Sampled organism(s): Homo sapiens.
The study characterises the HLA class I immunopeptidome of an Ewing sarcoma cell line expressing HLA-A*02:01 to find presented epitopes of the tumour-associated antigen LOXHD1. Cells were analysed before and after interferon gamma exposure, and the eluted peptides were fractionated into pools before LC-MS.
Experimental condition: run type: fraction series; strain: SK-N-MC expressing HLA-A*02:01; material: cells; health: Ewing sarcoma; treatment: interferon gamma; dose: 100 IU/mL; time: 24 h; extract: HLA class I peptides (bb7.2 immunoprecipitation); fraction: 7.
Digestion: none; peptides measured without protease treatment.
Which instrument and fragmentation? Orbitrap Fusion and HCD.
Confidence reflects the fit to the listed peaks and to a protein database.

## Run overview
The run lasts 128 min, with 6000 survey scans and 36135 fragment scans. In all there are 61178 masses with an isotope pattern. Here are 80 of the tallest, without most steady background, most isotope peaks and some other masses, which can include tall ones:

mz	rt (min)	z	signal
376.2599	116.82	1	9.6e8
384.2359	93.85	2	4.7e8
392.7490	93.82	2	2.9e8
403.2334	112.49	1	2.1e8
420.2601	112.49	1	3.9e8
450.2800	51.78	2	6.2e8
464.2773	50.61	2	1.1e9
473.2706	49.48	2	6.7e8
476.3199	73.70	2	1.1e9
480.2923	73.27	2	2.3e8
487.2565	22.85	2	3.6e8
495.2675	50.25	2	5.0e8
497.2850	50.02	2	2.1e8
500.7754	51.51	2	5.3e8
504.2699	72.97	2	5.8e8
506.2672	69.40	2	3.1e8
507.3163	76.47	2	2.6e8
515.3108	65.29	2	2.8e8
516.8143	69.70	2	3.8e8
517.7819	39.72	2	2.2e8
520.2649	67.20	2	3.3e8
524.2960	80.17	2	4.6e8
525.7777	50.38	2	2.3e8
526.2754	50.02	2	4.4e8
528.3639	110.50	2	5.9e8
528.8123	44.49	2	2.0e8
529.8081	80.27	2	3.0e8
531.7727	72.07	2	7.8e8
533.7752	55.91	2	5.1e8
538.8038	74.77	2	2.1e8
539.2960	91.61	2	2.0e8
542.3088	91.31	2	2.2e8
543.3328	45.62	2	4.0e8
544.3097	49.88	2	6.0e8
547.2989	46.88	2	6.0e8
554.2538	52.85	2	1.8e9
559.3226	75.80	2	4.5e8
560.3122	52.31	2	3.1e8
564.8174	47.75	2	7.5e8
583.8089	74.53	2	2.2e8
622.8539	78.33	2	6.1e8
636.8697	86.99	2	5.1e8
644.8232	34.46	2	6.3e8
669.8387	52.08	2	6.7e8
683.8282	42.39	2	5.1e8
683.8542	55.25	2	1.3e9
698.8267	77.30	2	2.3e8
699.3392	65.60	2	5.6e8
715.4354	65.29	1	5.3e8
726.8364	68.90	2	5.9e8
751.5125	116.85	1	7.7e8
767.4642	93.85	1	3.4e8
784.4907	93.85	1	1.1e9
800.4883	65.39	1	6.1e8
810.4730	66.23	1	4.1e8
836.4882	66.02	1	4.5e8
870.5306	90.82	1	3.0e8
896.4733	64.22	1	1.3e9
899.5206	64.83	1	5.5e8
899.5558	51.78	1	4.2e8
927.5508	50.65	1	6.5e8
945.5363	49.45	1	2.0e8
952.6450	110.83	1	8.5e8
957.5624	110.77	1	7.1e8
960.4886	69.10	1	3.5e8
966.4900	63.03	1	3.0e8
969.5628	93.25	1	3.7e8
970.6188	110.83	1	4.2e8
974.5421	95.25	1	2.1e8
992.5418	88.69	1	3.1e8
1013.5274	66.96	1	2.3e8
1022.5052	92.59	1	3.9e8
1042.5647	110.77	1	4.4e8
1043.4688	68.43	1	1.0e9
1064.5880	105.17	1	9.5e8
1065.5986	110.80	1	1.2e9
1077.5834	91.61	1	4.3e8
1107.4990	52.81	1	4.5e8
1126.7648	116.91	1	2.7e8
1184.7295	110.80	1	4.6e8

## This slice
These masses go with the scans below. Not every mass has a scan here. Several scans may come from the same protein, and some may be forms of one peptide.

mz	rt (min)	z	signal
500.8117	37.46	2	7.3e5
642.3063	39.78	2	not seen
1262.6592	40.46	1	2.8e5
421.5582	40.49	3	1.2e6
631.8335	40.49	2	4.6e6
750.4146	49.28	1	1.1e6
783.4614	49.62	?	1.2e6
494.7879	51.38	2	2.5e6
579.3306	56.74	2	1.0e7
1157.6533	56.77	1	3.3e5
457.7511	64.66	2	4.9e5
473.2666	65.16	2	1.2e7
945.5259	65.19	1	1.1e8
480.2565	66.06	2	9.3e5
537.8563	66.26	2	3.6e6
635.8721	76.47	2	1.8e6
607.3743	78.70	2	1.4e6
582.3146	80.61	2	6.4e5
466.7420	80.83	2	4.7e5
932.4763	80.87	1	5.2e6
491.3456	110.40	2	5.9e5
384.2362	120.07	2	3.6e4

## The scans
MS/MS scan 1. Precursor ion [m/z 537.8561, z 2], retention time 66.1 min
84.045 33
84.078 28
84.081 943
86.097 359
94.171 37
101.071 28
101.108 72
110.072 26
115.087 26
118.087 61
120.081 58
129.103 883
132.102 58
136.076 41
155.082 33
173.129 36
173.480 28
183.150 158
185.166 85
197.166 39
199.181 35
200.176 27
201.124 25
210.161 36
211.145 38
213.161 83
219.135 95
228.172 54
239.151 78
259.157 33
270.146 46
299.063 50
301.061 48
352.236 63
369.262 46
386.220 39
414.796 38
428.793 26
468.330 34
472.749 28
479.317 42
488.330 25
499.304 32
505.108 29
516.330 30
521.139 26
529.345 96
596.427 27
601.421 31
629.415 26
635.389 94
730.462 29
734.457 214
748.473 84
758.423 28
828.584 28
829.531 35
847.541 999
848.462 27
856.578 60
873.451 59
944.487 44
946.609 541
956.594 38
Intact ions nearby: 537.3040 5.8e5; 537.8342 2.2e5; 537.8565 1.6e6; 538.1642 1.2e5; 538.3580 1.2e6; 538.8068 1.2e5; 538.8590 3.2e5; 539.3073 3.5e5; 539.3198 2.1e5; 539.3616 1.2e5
Best candidate: KVIVRFLTV
How sure: 99%
Source protein: Small ribosomal subunit protein uS8 (RPS15A, P62244)
Interpreted peaks: Imm-K-NH3 at 84.081 | Imm-L/I at 86.097 | a1 at 101.108 | y1 at 118.087 | Imm-F at 120.081 | int(VI-CO) at 185.166 | a2 at 200.176 | y2-H2O at 201.124 | b2-H2O at 210.161 | b2-NH3 at 211.145 | int(VI) at 213.161 | y2 at 219.135 | b2 at 228.172 | int(IVR) at 369.262 | b7 2+ at 428.793 | int(VIVR) at 468.330 | b8 2+ at 479.317 | int(IVRF) at 516.330 | prec-NH3 2+ at 529.345 | b5 at 596.427 | y5 at 635.389 | y6 at 734.457 | a7 at 828.584 | y7-H2O at 829.531 | y7 at 847.541 | b7 at 856.578 | y8 at 946.609

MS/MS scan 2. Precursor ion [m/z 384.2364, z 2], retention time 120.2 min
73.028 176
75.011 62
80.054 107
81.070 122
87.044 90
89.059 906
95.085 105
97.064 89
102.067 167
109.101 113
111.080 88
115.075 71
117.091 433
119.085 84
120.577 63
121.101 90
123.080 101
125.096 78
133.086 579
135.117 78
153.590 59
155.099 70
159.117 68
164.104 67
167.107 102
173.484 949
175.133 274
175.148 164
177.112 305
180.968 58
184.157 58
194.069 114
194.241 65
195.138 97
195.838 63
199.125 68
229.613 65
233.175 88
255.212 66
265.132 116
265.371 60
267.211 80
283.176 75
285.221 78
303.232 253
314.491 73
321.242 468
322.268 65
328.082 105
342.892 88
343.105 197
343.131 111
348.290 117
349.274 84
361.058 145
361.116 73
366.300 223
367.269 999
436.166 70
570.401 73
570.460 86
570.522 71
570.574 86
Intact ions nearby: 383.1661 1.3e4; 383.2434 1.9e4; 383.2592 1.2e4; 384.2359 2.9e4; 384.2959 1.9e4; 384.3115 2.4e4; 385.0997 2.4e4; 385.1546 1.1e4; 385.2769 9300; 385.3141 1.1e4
Best candidate: unidentified

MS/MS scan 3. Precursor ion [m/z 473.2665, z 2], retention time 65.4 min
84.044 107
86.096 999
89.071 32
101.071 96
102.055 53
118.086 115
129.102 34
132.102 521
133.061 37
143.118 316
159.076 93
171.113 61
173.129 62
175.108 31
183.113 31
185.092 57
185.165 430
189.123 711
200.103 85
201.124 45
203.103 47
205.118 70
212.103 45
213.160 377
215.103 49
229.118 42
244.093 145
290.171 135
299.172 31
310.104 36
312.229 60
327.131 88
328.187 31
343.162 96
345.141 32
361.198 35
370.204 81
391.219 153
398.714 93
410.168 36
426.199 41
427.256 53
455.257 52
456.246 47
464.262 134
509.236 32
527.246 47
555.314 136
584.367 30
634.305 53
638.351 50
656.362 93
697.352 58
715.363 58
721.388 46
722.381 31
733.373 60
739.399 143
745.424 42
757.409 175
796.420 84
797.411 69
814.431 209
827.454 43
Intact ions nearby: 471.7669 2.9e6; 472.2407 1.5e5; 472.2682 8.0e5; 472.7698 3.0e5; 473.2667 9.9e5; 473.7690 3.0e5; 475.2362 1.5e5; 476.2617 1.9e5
Best candidate: VLVDQTTGL
How sure: 99%
Source protein: ELAV-like protein 1 (ELAVL1, Q15717)
Interpreted peaks: Imm-Q-NH3 at 84.044 | Imm-L/I at 86.096 | Imm-Q at 101.071 | y1 at 132.102 | int(TG) at 159.076 | y2-H2O at 171.113 | int(TT-CO) at 175.108 | int(TT-H2O) at 185.092 | a2 at 185.165 | y2 at 189.123 | int(TT) at 203.103 | b2 at 213.160 | int(VD) at 215.103 | int(DQ) at 244.093 | y3 at 290.171 | b3 at 312.229 | int(DQT-H2O) at 327.131 | int(LVD) at 328.187 | int(VDQ) at 343.162 | int(DQT) at 345.141 | y4 at 391.219 | b4 at 427.256 | int(LVDQ) at 456.246 | prec-H2O 2+ at 464.262 | b5 at 555.314 | y6 at 634.305 | b6-H2O at 638.351 | b6 at 656.362 | y7-H2O at 715.363 | y7 at 733.373 | b7-H2O at 739.399 | b7 at 757.409 | b8-H2O at 796.420 | b8-NH3 at 797.411 | b8 at 814.431

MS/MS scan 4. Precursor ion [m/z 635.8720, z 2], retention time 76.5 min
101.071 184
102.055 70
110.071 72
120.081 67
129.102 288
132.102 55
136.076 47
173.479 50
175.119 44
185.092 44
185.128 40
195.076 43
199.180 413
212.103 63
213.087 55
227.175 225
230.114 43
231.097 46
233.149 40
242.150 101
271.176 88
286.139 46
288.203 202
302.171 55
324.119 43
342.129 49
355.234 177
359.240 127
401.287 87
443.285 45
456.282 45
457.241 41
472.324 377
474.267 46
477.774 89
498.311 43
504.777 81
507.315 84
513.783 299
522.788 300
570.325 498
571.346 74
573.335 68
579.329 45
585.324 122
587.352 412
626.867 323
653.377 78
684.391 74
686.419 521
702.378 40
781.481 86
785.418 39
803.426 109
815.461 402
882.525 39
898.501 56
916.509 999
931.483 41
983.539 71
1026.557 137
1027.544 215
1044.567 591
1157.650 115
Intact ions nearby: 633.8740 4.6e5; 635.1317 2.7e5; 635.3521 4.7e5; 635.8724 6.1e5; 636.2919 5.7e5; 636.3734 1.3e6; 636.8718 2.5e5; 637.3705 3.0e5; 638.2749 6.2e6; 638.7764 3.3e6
Best candidate: ILQTEVDALRL
How sure: 99%
Source protein: ELKS/Rab6-interacting/CAST family member 1 (ERC1, Q8IUD2) (or a close relative)
Interpreted peaks: Imm-Q at 101.071 | Imm-E at 102.055 | y1 at 132.102 | int(AL) at 185.128 | a2 at 199.180 | int(QT-H2O) at 212.103 | int(TE-H2O) at 213.087 | b2 at 227.175 | int(QT) at 230.114 | int(TE) at 231.097 | int(LQ) at 242.150 | y2-NH3 at 271.176 | int(VDA) at 286.139 | y2 at 288.203 | b3 at 355.234 | y3 at 401.287 | b4 at 456.282 | y4 at 472.324 | y9-H2O 2+ at 513.783 | y9 2+ at 522.788 | b10 2+ at 570.325 | y10 2+ at 579.329 | b5 at 585.324 | y5 at 587.352 | prec-H2O 2+ at 626.867 | b6 at 684.391 | y6 at 686.419 | y7 at 815.461 | y8-H2O at 898.501 | y8 at 916.509 | b9 at 983.539 | y9-H2O at 1026.557 | y9-NH3 at 1027.544 | y9 at 1044.567 | y10 at 1157.650

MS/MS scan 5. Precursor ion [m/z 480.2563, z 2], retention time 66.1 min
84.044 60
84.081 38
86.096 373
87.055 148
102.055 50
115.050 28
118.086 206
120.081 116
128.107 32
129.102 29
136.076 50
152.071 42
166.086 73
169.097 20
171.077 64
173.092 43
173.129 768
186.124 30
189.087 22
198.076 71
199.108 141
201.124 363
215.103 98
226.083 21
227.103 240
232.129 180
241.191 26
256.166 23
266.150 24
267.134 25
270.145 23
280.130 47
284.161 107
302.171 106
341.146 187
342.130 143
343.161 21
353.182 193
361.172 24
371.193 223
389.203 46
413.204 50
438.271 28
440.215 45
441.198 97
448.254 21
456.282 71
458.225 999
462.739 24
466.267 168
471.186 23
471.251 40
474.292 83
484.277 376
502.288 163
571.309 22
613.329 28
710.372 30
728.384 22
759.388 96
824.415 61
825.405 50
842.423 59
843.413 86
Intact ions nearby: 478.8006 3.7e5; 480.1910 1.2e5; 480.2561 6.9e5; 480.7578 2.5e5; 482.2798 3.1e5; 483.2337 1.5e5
Best candidate: SLTSIPENV
How sure: 99%
Source protein: Kinesin-like protein KIF11 (KIF11, P52732)
Interpreted peaks: Imm-E-H2O at 84.044 | Imm-L/I at 86.096 | Imm-N at 87.055 | Imm-E at 102.055 | y1 at 118.086 | int(TS-H2O) at 171.077 | a2 at 173.129 | int(TS) at 189.087 | int(PE-CO) at 199.108 | b2 at 201.124 | y2-NH3 at 215.103 | int(PE) at 227.103 | y2 at 232.129 | b3-H2O at 284.161 | b3 at 302.171 | int(PEN) at 341.146 | y3-H2O at 343.161 | y3 at 361.172 | b4-H2O at 371.193 | b4 at 389.203 | y4-H2O at 440.215 | y4-NH3 at 441.198 | y4 at 458.225 | prec-H2O 2+ at 471.251 | a5 at 474.292 | b5-H2O at 484.277 | b5 at 502.288 | y5 at 571.309 | b7-H2O at 710.372 | b7 at 728.384 | y7 at 759.388 | b8-H2O at 824.415 | b8-NH3 at 825.405 | b8 at 842.423

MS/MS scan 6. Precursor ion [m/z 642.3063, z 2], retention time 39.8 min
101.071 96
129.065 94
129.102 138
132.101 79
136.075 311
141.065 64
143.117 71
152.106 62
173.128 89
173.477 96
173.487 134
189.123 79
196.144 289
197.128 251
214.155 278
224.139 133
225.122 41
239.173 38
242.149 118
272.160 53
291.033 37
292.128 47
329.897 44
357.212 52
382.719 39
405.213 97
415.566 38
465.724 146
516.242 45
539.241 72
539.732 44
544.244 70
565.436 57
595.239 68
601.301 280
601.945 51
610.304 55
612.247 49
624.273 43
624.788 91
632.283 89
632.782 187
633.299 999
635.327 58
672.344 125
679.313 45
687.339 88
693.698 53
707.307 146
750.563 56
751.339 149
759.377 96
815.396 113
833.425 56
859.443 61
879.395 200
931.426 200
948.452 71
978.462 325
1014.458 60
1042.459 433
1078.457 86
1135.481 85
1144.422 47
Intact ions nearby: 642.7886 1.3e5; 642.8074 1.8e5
Best candidate: QLYQRSGDM[+15.9949]GL
How sure: 99%
Source protein: Thymidylate synthase (TYMS, P04818)
Interpreted peaks: a1 at 101.071 | y1 at 132.101 | Imm-Y at 136.075 | y2 at 189.123 | a2 at 214.155 | b2-H2O at 224.139 | b2-NH3 at 225.122 | b2 at 242.149 | y3-CH4SO at 272.160 | int(YQ) at 292.128 | b3 at 405.213 | b8-H2O 2+ at 465.724 | b4-NH3 at 516.242 | b9-H2O 2+ at 539.241 | b9-NH3 2+ at 539.732 | y6 at 595.239 | prec-CH4SO 2+ at 610.304 | prec-H2O 2+ at 633.299 | b5-NH3 at 672.344 | y7-CH4SO at 687.339 | y7 at 751.339 | b6-NH3 at 759.377 | y8-CH4SO at 815.396 | b7 at 833.425 | y8 at 879.395 | b8-NH3 at 931.426 | b8 at 948.452 | y9-CH4SO at 978.462 | y9 at 1042.459 | b9-NH3 at 1078.457 | b10-NH3 at 1135.481

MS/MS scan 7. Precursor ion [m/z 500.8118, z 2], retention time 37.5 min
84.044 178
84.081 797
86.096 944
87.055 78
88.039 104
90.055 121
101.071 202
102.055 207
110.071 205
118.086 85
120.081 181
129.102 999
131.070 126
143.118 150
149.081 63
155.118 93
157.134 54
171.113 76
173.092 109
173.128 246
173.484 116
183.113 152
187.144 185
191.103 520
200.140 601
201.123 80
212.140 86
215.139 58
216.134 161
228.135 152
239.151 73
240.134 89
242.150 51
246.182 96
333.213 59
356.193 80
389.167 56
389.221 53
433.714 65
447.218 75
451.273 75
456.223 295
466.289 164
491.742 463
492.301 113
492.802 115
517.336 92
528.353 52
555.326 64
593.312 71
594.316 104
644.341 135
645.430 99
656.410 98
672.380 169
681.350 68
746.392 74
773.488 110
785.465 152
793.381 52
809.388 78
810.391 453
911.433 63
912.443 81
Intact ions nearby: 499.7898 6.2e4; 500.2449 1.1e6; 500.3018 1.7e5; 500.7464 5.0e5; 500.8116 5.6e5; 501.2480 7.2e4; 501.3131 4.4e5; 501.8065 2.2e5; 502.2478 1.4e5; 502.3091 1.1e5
Best candidate: NLQKALSKV
How sure: 99%
Source protein: 5'-3' DNA helicase ZGRF1 (ZGRF1, Q86YA3)
Interpreted peaks: Imm-Q-NH3 at 84.044 | Imm-K-NH3 at 84.081 | Imm-L/I at 86.096 | a1 at 87.055 | Imm-Q at 101.071 | y1 at 118.086 | a2 at 200.140 | y4-NH3 2+ at 215.139 | b2 at 228.135 | y2 at 246.182 | y3 at 333.213 | b3 at 356.193 | prec-NH3 2+ at 492.301 | prec-NH3 2+ M+1 at 492.802 | y5 at 517.336 | b5 at 555.326 | y6 at 645.430 | y7 at 773.488

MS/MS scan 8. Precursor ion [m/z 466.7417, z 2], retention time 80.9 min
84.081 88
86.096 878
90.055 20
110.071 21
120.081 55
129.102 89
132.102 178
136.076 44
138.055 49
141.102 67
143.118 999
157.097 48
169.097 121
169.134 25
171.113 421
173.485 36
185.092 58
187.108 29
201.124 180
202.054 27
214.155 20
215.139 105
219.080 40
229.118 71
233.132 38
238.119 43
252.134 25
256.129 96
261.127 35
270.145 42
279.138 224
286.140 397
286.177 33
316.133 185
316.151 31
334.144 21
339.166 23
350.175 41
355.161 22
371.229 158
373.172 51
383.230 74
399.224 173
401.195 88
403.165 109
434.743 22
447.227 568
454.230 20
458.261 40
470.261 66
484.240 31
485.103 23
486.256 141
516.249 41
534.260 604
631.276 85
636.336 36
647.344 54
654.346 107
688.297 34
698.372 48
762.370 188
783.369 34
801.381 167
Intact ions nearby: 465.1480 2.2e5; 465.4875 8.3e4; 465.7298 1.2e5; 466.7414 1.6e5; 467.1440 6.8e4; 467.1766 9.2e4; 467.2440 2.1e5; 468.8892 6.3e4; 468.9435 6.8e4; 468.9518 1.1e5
Best candidate: GLDISPAM[+15.9949]L
How sure: 99%
Source protein: 18S rRNA (guanine-N(7))-methyltransferase (BUD23, O43709)
Interpreted peaks: Imm-L/I at 86.096 | y1 at 132.102 | int(PA-CO) at 141.102 | a2 at 143.118 | int(SP-CO) at 157.097 | int(PA) at 169.097 | b2 at 171.113 | int(SP) at 185.092 | int(IS) at 201.124 | y2-CH4SO at 215.139 | int(AM[+15.9949]) at 219.080 | int(LD) at 229.118 | int(SPA-H2O) at 238.119 | int(SPA) at 256.129 | y2-H2O at 261.127 | y2 at 279.138 | b3 at 286.140 | y3-CH4SO at 286.177 | int(PAM[+15.9949]) at 316.133 | int(DIS) at 316.151 | y3 at 350.175 | a4 at 371.229 | y4-CH4SO at 383.230 | b4 at 399.224 | int(SPAM[+15.9949]) at 403.165 | prec-CH4SO 2+ at 434.743 | y4 at 447.227 | a5 at 458.261 | y5-CH4SO at 470.261 | b5 at 486.256 | y5-H2O at 516.249 | y5 at 534.260 | b7-H2O at 636.336 | y6 at 647.344 | b7 at 654.346 | y7-CH4SO at 698.372 | y7 at 762.370 | b8-H2O at 783.369 | b8 at 801.381

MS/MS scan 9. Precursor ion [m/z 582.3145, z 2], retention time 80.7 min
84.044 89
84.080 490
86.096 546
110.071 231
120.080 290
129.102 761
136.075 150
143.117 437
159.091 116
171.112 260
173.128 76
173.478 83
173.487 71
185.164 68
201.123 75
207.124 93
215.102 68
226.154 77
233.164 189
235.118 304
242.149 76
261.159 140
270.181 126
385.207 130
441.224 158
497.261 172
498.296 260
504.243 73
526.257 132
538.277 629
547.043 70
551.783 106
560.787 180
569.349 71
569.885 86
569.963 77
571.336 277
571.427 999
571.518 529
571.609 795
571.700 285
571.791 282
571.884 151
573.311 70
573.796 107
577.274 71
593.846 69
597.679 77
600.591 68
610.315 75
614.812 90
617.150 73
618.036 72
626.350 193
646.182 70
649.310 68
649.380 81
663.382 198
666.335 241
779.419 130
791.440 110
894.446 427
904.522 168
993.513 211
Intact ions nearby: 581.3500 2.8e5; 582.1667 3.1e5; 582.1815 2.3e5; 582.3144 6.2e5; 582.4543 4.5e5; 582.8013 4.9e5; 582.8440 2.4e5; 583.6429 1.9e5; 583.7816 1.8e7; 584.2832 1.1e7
Best candidate: GLVDIQPHWV
How sure: 99%
Source protein: Probable E3 ubiquitin-protein ligase HERC1 (HERC1, Q15751)
Interpreted peaks: Imm-Q-NH3 at 84.044 | Imm-L/I at 86.096 | Imm-H at 110.071 | a2 at 143.117 | Imm-W at 159.091 | b2 at 171.112 | b3 at 270.181 | b4 at 385.207 | y3 at 441.224 | y8 2+ at 497.261 | b5 at 498.296 | y4 at 538.277 | prec-H2O 2+ at 573.311 | prec-NH3 2+ at 573.796 | b6 at 626.350 | y5-NH3 at 649.310 | y5 at 666.335 | y6 at 779.419 | y7 at 894.446 | y8 at 993.513

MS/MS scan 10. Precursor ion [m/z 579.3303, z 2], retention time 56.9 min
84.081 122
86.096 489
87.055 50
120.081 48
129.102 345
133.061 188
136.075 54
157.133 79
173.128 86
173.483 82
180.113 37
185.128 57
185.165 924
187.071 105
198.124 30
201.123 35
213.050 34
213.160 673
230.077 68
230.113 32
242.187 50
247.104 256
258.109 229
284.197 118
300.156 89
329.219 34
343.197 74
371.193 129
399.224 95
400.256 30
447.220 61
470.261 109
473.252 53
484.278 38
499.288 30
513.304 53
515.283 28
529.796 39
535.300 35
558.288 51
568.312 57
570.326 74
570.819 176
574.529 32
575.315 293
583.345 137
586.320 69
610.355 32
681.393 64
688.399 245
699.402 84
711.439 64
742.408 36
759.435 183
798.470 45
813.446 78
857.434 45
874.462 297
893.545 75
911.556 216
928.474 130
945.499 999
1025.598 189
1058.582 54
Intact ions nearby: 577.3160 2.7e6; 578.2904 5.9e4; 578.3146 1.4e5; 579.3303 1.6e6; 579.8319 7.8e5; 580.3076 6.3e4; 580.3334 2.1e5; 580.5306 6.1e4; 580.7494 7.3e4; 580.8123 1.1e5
Best candidate: VLADALKSINN
How sure: 99%
Source protein: Small ribosomal subunit protein uS8 (RPS15A, P62244)
Interpreted peaks: Imm-K-NH3 at 84.081 | Imm-L/I at 86.096 | Imm-N at 87.055 | y1 at 133.061 | int(LA-CO) at 157.133 | int(SI-CO) at 173.128 | int(LA) at 185.128 | a2 at 185.165 | int(AD) at 187.071 | int(SI) at 201.123 | b2 at 213.160 | y2-NH3 at 230.077 | int(LK) at 242.187 | y2 at 247.104 | int(ADA) at 258.109 | b3 at 284.197 | int(LAD) at 300.156 | int(LKS) at 329.219 | int(LADA) at 371.193 | b4 at 399.224 | int(ALKS) at 400.256 | y4 at 447.220 | b5 at 470.261 | y9 2+ at 473.252 | b10 2+ at 513.304 | y10 2+ at 529.796 | y5-NH3 at 558.288 | prec-H2O 2+ at 570.326 | prec-NH3 2+ at 570.819 | y5 at 575.315 | b6 at 583.345 | y6 at 688.399 | b7 at 711.439 | y7-NH3 at 742.408 | y7 at 759.435 | b8 at 798.470 | y8-NH3 at 857.434 | y8 at 874.462 | b9-H2O at 893.545 | b9 at 911.556 | y9-NH3 at 928.474 | y9 at 945.499 | b10 at 1025.598 | y10 at 1058.582

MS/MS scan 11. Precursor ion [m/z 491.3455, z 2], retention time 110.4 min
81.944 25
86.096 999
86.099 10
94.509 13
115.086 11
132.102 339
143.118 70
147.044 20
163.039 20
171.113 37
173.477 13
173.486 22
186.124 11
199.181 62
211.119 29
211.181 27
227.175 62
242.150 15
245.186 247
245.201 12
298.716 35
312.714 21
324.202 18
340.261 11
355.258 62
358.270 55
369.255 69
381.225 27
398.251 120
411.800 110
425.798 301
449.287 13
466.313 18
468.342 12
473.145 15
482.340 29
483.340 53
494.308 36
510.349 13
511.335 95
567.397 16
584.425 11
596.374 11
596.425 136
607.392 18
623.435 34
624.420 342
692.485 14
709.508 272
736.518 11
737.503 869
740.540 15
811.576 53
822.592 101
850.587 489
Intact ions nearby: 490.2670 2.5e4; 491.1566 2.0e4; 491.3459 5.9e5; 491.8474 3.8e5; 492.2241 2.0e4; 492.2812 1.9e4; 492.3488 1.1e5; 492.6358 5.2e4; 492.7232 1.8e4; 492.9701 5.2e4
Best candidate: GLARLLLLL
How sure: 98%
Source protein: N-acetylglucosamine-1-phosphotransferase subunit gamma (GNPTG, Q9UJJ9)
Interpreted peaks: Imm-L/I at 86.096 | y1 at 132.102 | a2 at 143.118 | b2 at 171.113 | y2-H2O at 227.175 | b3 at 242.150 | y2 at 245.186 | b6 2+ at 312.714 | y3-H2O at 340.261 | y3 at 358.270 | b7 2+ at 369.255 | b4-NH3 at 381.225 | b4 at 398.251 | b8 2+ at 425.798 | prec-H2O 2+ at 482.340 | a5 at 483.340 | b5-NH3 at 494.308 | b5 at 511.335 | a6 at 596.425 | b6-NH3 at 607.392 | b6 at 624.420 | a7 at 709.508 | b7 at 737.503 | y6 at 740.540 | y7 at 811.576 | a8 at 822.592 | b8 at 850.587

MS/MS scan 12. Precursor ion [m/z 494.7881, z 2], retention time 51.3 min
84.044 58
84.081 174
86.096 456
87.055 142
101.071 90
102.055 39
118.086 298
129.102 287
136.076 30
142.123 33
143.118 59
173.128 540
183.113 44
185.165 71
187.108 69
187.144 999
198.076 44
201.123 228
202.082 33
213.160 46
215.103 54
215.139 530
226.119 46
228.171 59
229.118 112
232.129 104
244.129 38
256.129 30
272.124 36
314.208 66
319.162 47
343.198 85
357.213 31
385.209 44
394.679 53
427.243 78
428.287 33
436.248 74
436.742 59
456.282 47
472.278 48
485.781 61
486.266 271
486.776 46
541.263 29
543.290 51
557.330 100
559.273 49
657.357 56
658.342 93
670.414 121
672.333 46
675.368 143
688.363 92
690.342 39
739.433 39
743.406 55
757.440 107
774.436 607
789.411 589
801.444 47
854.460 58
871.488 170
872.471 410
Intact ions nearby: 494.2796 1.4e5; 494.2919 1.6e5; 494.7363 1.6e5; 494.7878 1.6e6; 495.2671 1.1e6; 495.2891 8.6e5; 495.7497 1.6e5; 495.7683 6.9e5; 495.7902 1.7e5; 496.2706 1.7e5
Best candidate: TLVKDISNV
How sure: 99%
Source protein: Probable E3 ubiquitin-protein ligase HERC1 (HERC1, Q15751)
Interpreted peaks: Imm-K-NH3 at 84.081 | Imm-L/I at 86.096 | Imm-N at 87.055 | y1 at 118.086 | int(IS-CO) at 173.128 | int(IS-H2O) at 183.113 | int(LV-CO) at 185.165 | a2 at 187.144 | int(IS) at 201.123 | int(SN) at 202.082 | int(LV) at 213.160 | y2-NH3 at 215.103 | b2 at 215.139 | int(VK) at 228.171 | int(DI) at 229.118 | y2 at 232.129 | int(KD) at 244.129 | b3 at 314.208 | y3 at 319.162 | int(VKD) at 343.198 | int(KDI) at 357.213 | b8-H2O 2+ at 427.243 | b8 2+ at 436.248 | int(LVKD) at 456.282 | prec-H2O 2+ at 485.781 | b5 at 557.330 | y6-H2O at 657.357 | y6-NH3 at 658.342 | b6 at 670.414 | y6 at 675.368 | b7-H2O at 739.433 | b7 at 757.440 | y7 at 774.436 | b8-NH3 at 854.460 | b8 at 871.488

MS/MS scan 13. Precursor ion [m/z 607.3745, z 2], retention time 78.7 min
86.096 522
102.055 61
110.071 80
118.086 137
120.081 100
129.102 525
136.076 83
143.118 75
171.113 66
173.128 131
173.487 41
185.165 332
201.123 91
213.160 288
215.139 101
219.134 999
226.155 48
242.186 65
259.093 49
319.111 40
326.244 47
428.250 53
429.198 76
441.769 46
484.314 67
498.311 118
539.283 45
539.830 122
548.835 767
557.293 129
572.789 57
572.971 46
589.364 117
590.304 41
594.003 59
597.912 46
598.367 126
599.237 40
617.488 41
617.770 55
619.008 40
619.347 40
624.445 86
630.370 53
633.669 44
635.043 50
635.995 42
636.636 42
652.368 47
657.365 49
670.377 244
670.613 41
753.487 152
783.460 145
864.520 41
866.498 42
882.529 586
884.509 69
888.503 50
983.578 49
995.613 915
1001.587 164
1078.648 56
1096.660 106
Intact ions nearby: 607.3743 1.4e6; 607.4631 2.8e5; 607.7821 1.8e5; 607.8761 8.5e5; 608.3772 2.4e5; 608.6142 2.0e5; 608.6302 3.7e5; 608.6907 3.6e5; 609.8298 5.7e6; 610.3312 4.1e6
Best candidate: VIIKGLEEITV
How sure: 99%
Source protein: Kinesin-like protein KIF11 (KIF11, P52732)
Interpreted peaks: Imm-L/I at 86.096 | Imm-E at 102.055 | y1 at 118.086 | int(GL-CO) at 143.118 | int(GL) at 171.113 | a2 at 185.165 | y2-H2O at 201.123 | b2 at 213.160 | int(IT) at 215.139 | y2 at 219.134 | int(IK) at 242.186 | int(EE) at 259.093 | b3 at 326.244 | int(KGLE) at 428.250 | int(GLEE) at 429.198 | b8 2+ at 441.769 | b9 2+ at 498.311 | b10-H2O 2+ at 539.830 | b10 2+ at 548.835 | y5 at 590.304 | prec-H2O 2+ at 598.367 | b6 at 624.445 | b7 at 753.487 | b8-H2O at 864.520 | b8 at 882.529 | y8 at 888.503 | y9-H2O at 983.578 | b9 at 995.613 | y9 at 1001.587 | b10-H2O at 1078.648 | b10 at 1096.660

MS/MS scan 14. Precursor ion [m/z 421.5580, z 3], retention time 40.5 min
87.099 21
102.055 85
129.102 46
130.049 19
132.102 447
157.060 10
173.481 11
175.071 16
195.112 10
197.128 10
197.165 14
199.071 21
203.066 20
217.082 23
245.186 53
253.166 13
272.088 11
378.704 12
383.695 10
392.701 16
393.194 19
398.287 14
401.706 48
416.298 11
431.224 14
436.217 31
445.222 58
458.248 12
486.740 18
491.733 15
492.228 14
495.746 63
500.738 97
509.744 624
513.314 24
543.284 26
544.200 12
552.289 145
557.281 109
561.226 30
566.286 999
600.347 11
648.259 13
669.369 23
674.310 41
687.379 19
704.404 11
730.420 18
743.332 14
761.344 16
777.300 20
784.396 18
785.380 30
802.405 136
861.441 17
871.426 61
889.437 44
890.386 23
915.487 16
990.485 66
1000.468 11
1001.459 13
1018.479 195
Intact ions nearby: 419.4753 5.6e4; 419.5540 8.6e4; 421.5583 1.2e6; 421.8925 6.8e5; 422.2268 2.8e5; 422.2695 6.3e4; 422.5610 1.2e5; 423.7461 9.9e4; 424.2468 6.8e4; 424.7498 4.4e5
Best candidate: KLRDSSDSELL
How sure: 99%
Source protein: Putative protein N-methyltransferase FAM86B1 (FAM86B1, Q8N7N1) (or a close relative)
Interpreted peaks: Imm-E at 102.055 | y1 at 132.102 | int(SS-H2O) at 157.060 | int(SS) at 175.071 | int(SE-H2O) at 199.071 | int(DS) at 203.066 | int(SE) at 217.082 | y2 at 245.186 | b7-H2O 2+ at 392.701 | b7-NH3 2+ at 393.194 | b3 at 398.287 | b7 2+ at 401.706 | b8-H2O 2+ at 436.217 | b8 2+ at 445.222 | b9-H2O 2+ at 500.738 | b9 2+ at 509.744 | b4 at 513.314 | b10-H2O 2+ at 557.281 | b10 2+ at 566.286 | b5 at 600.347 | b6-H2O at 669.369 | b6 at 687.379 | b7-H2O at 784.396 | b7-NH3 at 785.380 | b7 at 802.405 | a8 at 861.441 | b8-H2O at 871.426 | b8 at 889.437 | a9 at 990.485 | b9-H2O at 1000.468 | b9-NH3 at 1001.459 | b9 at 1018.479

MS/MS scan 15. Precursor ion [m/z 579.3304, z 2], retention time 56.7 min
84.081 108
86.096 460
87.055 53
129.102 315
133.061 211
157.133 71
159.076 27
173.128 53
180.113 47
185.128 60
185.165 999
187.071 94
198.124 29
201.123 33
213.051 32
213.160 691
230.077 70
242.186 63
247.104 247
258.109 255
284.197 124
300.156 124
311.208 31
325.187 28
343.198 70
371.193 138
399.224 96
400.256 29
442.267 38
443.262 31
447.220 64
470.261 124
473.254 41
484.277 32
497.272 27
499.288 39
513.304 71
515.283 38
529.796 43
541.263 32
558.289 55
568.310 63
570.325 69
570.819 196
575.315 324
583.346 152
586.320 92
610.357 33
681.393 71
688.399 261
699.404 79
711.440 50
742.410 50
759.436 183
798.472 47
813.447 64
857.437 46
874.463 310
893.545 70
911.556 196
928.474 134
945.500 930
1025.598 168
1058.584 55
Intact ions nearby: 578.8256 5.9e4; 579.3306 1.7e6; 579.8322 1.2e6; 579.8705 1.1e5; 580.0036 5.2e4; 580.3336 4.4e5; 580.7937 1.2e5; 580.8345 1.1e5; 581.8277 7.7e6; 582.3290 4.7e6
The same precursor as scan 10 and at about the same time. Recurring here: that scan's y5, y6, y7, y8, y9, y9 2+, y10 and y10 2+.
Best candidate: VLADALKSINN
How sure: 99%
Source protein: Small ribosomal subunit protein uS8 (RPS15A, P62244)
Interpreted peaks: Imm-K-NH3 at 84.081 | Imm-L/I at 86.096 | Imm-N at 87.055 | y1 at 133.061 | int(LA-CO) at 157.133 | int(AD-CO) at 159.076 | int(SI-CO) at 173.128 | int(LA) at 185.128 | a2 at 185.165 | int(AD) at 187.071 | int(SI) at 201.123 | b2 at 213.160 | y2-NH3 at 230.077 | int(LK) at 242.186 | y2 at 247.104 | int(ADA) at 258.109 | b3 at 284.197 | int(LAD) at 300.156 | int(LADA) at 371.193 | b4 at 399.224 | int(ALKS) at 400.256 | a5 at 442.267 | int(KSIN) at 443.262 | y4 at 447.220 | b5 at 470.261 | y9 2+ at 473.254 | b10 2+ at 513.304 | y10 2+ at 529.796 | y5-NH3 at 558.289 | prec-H2O 2+ at 570.325 | prec-NH3 2+ at 570.819 | y5 at 575.315 | b6 at 583.346 | y6 at 688.399 | b7 at 711.440 | y7-NH3 at 742.410 | y7 at 759.436 | b8 at 798.472 | y8-NH3 at 857.437 | y8 at 874.463 | b9-H2O at 893.545 | b9 at 911.556 | y9-NH3 at 928.474 | y9 at 945.500 | b10 at 1025.598 | y10 at 1058.584

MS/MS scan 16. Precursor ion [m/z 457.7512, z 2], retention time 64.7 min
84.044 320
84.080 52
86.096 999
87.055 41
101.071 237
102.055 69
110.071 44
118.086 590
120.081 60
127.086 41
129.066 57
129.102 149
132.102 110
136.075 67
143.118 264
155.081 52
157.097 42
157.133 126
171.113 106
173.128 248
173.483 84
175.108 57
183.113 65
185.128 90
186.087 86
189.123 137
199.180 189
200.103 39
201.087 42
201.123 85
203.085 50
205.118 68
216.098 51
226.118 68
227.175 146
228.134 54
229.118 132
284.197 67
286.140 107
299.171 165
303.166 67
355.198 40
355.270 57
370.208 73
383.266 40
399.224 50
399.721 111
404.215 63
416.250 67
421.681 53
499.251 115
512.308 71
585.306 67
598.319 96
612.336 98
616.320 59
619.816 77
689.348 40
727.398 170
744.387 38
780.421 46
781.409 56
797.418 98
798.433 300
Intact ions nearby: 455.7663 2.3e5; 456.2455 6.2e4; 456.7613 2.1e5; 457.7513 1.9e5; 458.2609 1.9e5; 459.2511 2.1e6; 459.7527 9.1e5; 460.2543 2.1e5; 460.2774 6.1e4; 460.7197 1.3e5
Best candidate: GLQAEIGQV
How sure: 99%
Source protein: ELKS/Rab6-interacting/CAST family member 1 (ERC1, Q8IUD2)
Interpreted peaks: Imm-E-H2O at 84.044 | Imm-L/I at 86.096 | Imm-Q at 101.071 | Imm-E at 102.055 | y1 at 118.086 | a2 at 143.118 | b2 at 171.113 | int(GQ) at 186.087 | int(QA) at 200.103 | int(AE) at 201.087 | y2-H2O at 228.134 | y2-NH3 at 229.118 | y3-NH3 at 286.140 | b3 at 299.171 | y3 at 303.166 | b4 at 370.208 | y4-NH3 at 399.224 | y4 at 416.250 | b5 at 499.251 | y6-H2O at 598.319 | b6 at 612.336 | y7 at 744.387 | b8 at 797.418

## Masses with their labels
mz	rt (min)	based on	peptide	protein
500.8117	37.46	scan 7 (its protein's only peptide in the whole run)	NLQKALSKV	ZGRF1 (rests on one peptide)
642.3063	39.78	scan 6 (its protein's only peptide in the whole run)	QLYQRSGDM[+15.9949]GL	TYMS (rests on one peptide)
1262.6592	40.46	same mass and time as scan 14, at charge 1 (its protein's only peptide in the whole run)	KLRDSSDSELL	FAM86B1 (or a close relative) (rests on one peptide)
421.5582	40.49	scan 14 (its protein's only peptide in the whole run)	KLRDSSDSELL	FAM86B1 (or a close relative) (rests on one peptide)
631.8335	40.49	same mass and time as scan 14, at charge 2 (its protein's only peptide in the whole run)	KLRDSSDSELL	FAM86B1 (or a close relative) (rests on one peptide)
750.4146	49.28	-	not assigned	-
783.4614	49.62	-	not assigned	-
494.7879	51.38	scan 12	TLVKDISNV	HERC1
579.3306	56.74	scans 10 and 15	VLADALKSINN	RPS15A
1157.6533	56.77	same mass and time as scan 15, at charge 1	VLADALKSINN	RPS15A
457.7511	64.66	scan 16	GLQAEIGQV	ERC1
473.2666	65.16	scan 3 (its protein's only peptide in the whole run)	VLVDQTTGL	ELAVL1 (rests on one peptide)
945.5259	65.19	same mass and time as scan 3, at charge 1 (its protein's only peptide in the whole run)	VLVDQTTGL	ELAVL1 (rests on one peptide)
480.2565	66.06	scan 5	SLTSIPENV	KIF11
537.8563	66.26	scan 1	KVIVRFLTV	RPS15A
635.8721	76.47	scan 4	ILQTEVDALRL	ERC1 (or a close relative)
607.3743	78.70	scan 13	VIIKGLEEITV	KIF11
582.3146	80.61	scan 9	GLVDIQPHWV	HERC1
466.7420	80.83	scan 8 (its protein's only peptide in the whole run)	GLDISPAM[+15.9949]L	BUD23 (rests on one peptide)
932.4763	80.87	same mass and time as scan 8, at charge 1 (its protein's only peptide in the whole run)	GLDISPAM[+15.9949]L	BUD23 (rests on one peptide)
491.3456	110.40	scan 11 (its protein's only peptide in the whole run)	GLARLLLLL	GNPTG (rests on one peptide)
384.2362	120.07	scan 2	not assigned	-

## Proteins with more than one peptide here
- Scans 1, 10 and 15: 2 peptides of Small ribosomal subunit protein uS8 (RPS15A, P62244). These scans cover residues 6-16 and 32-40 of its 130 residues.
- Scans 4 and 16: 2 peptides of ELKS/Rab6-interacting/CAST family member 1 (ERC1, Q8IUD2). These scans cover residues 463-471 and 519-529 of its 1116 residues. 1 of the peptides could also come from a close relative.
- Scans 5 and 13: 2 peptides of Kinesin-like protein KIF11 (KIF11, P52732). These scans cover residues 194-204 and 588-596 of its 1056 residues.
- Scans 9 and 12: 2 peptides of Probable E3 ubiquitin-protein ligase HERC1 (HERC1, Q15751). These scans cover residues 555-563 and 3519-3528 of its 4861 residues.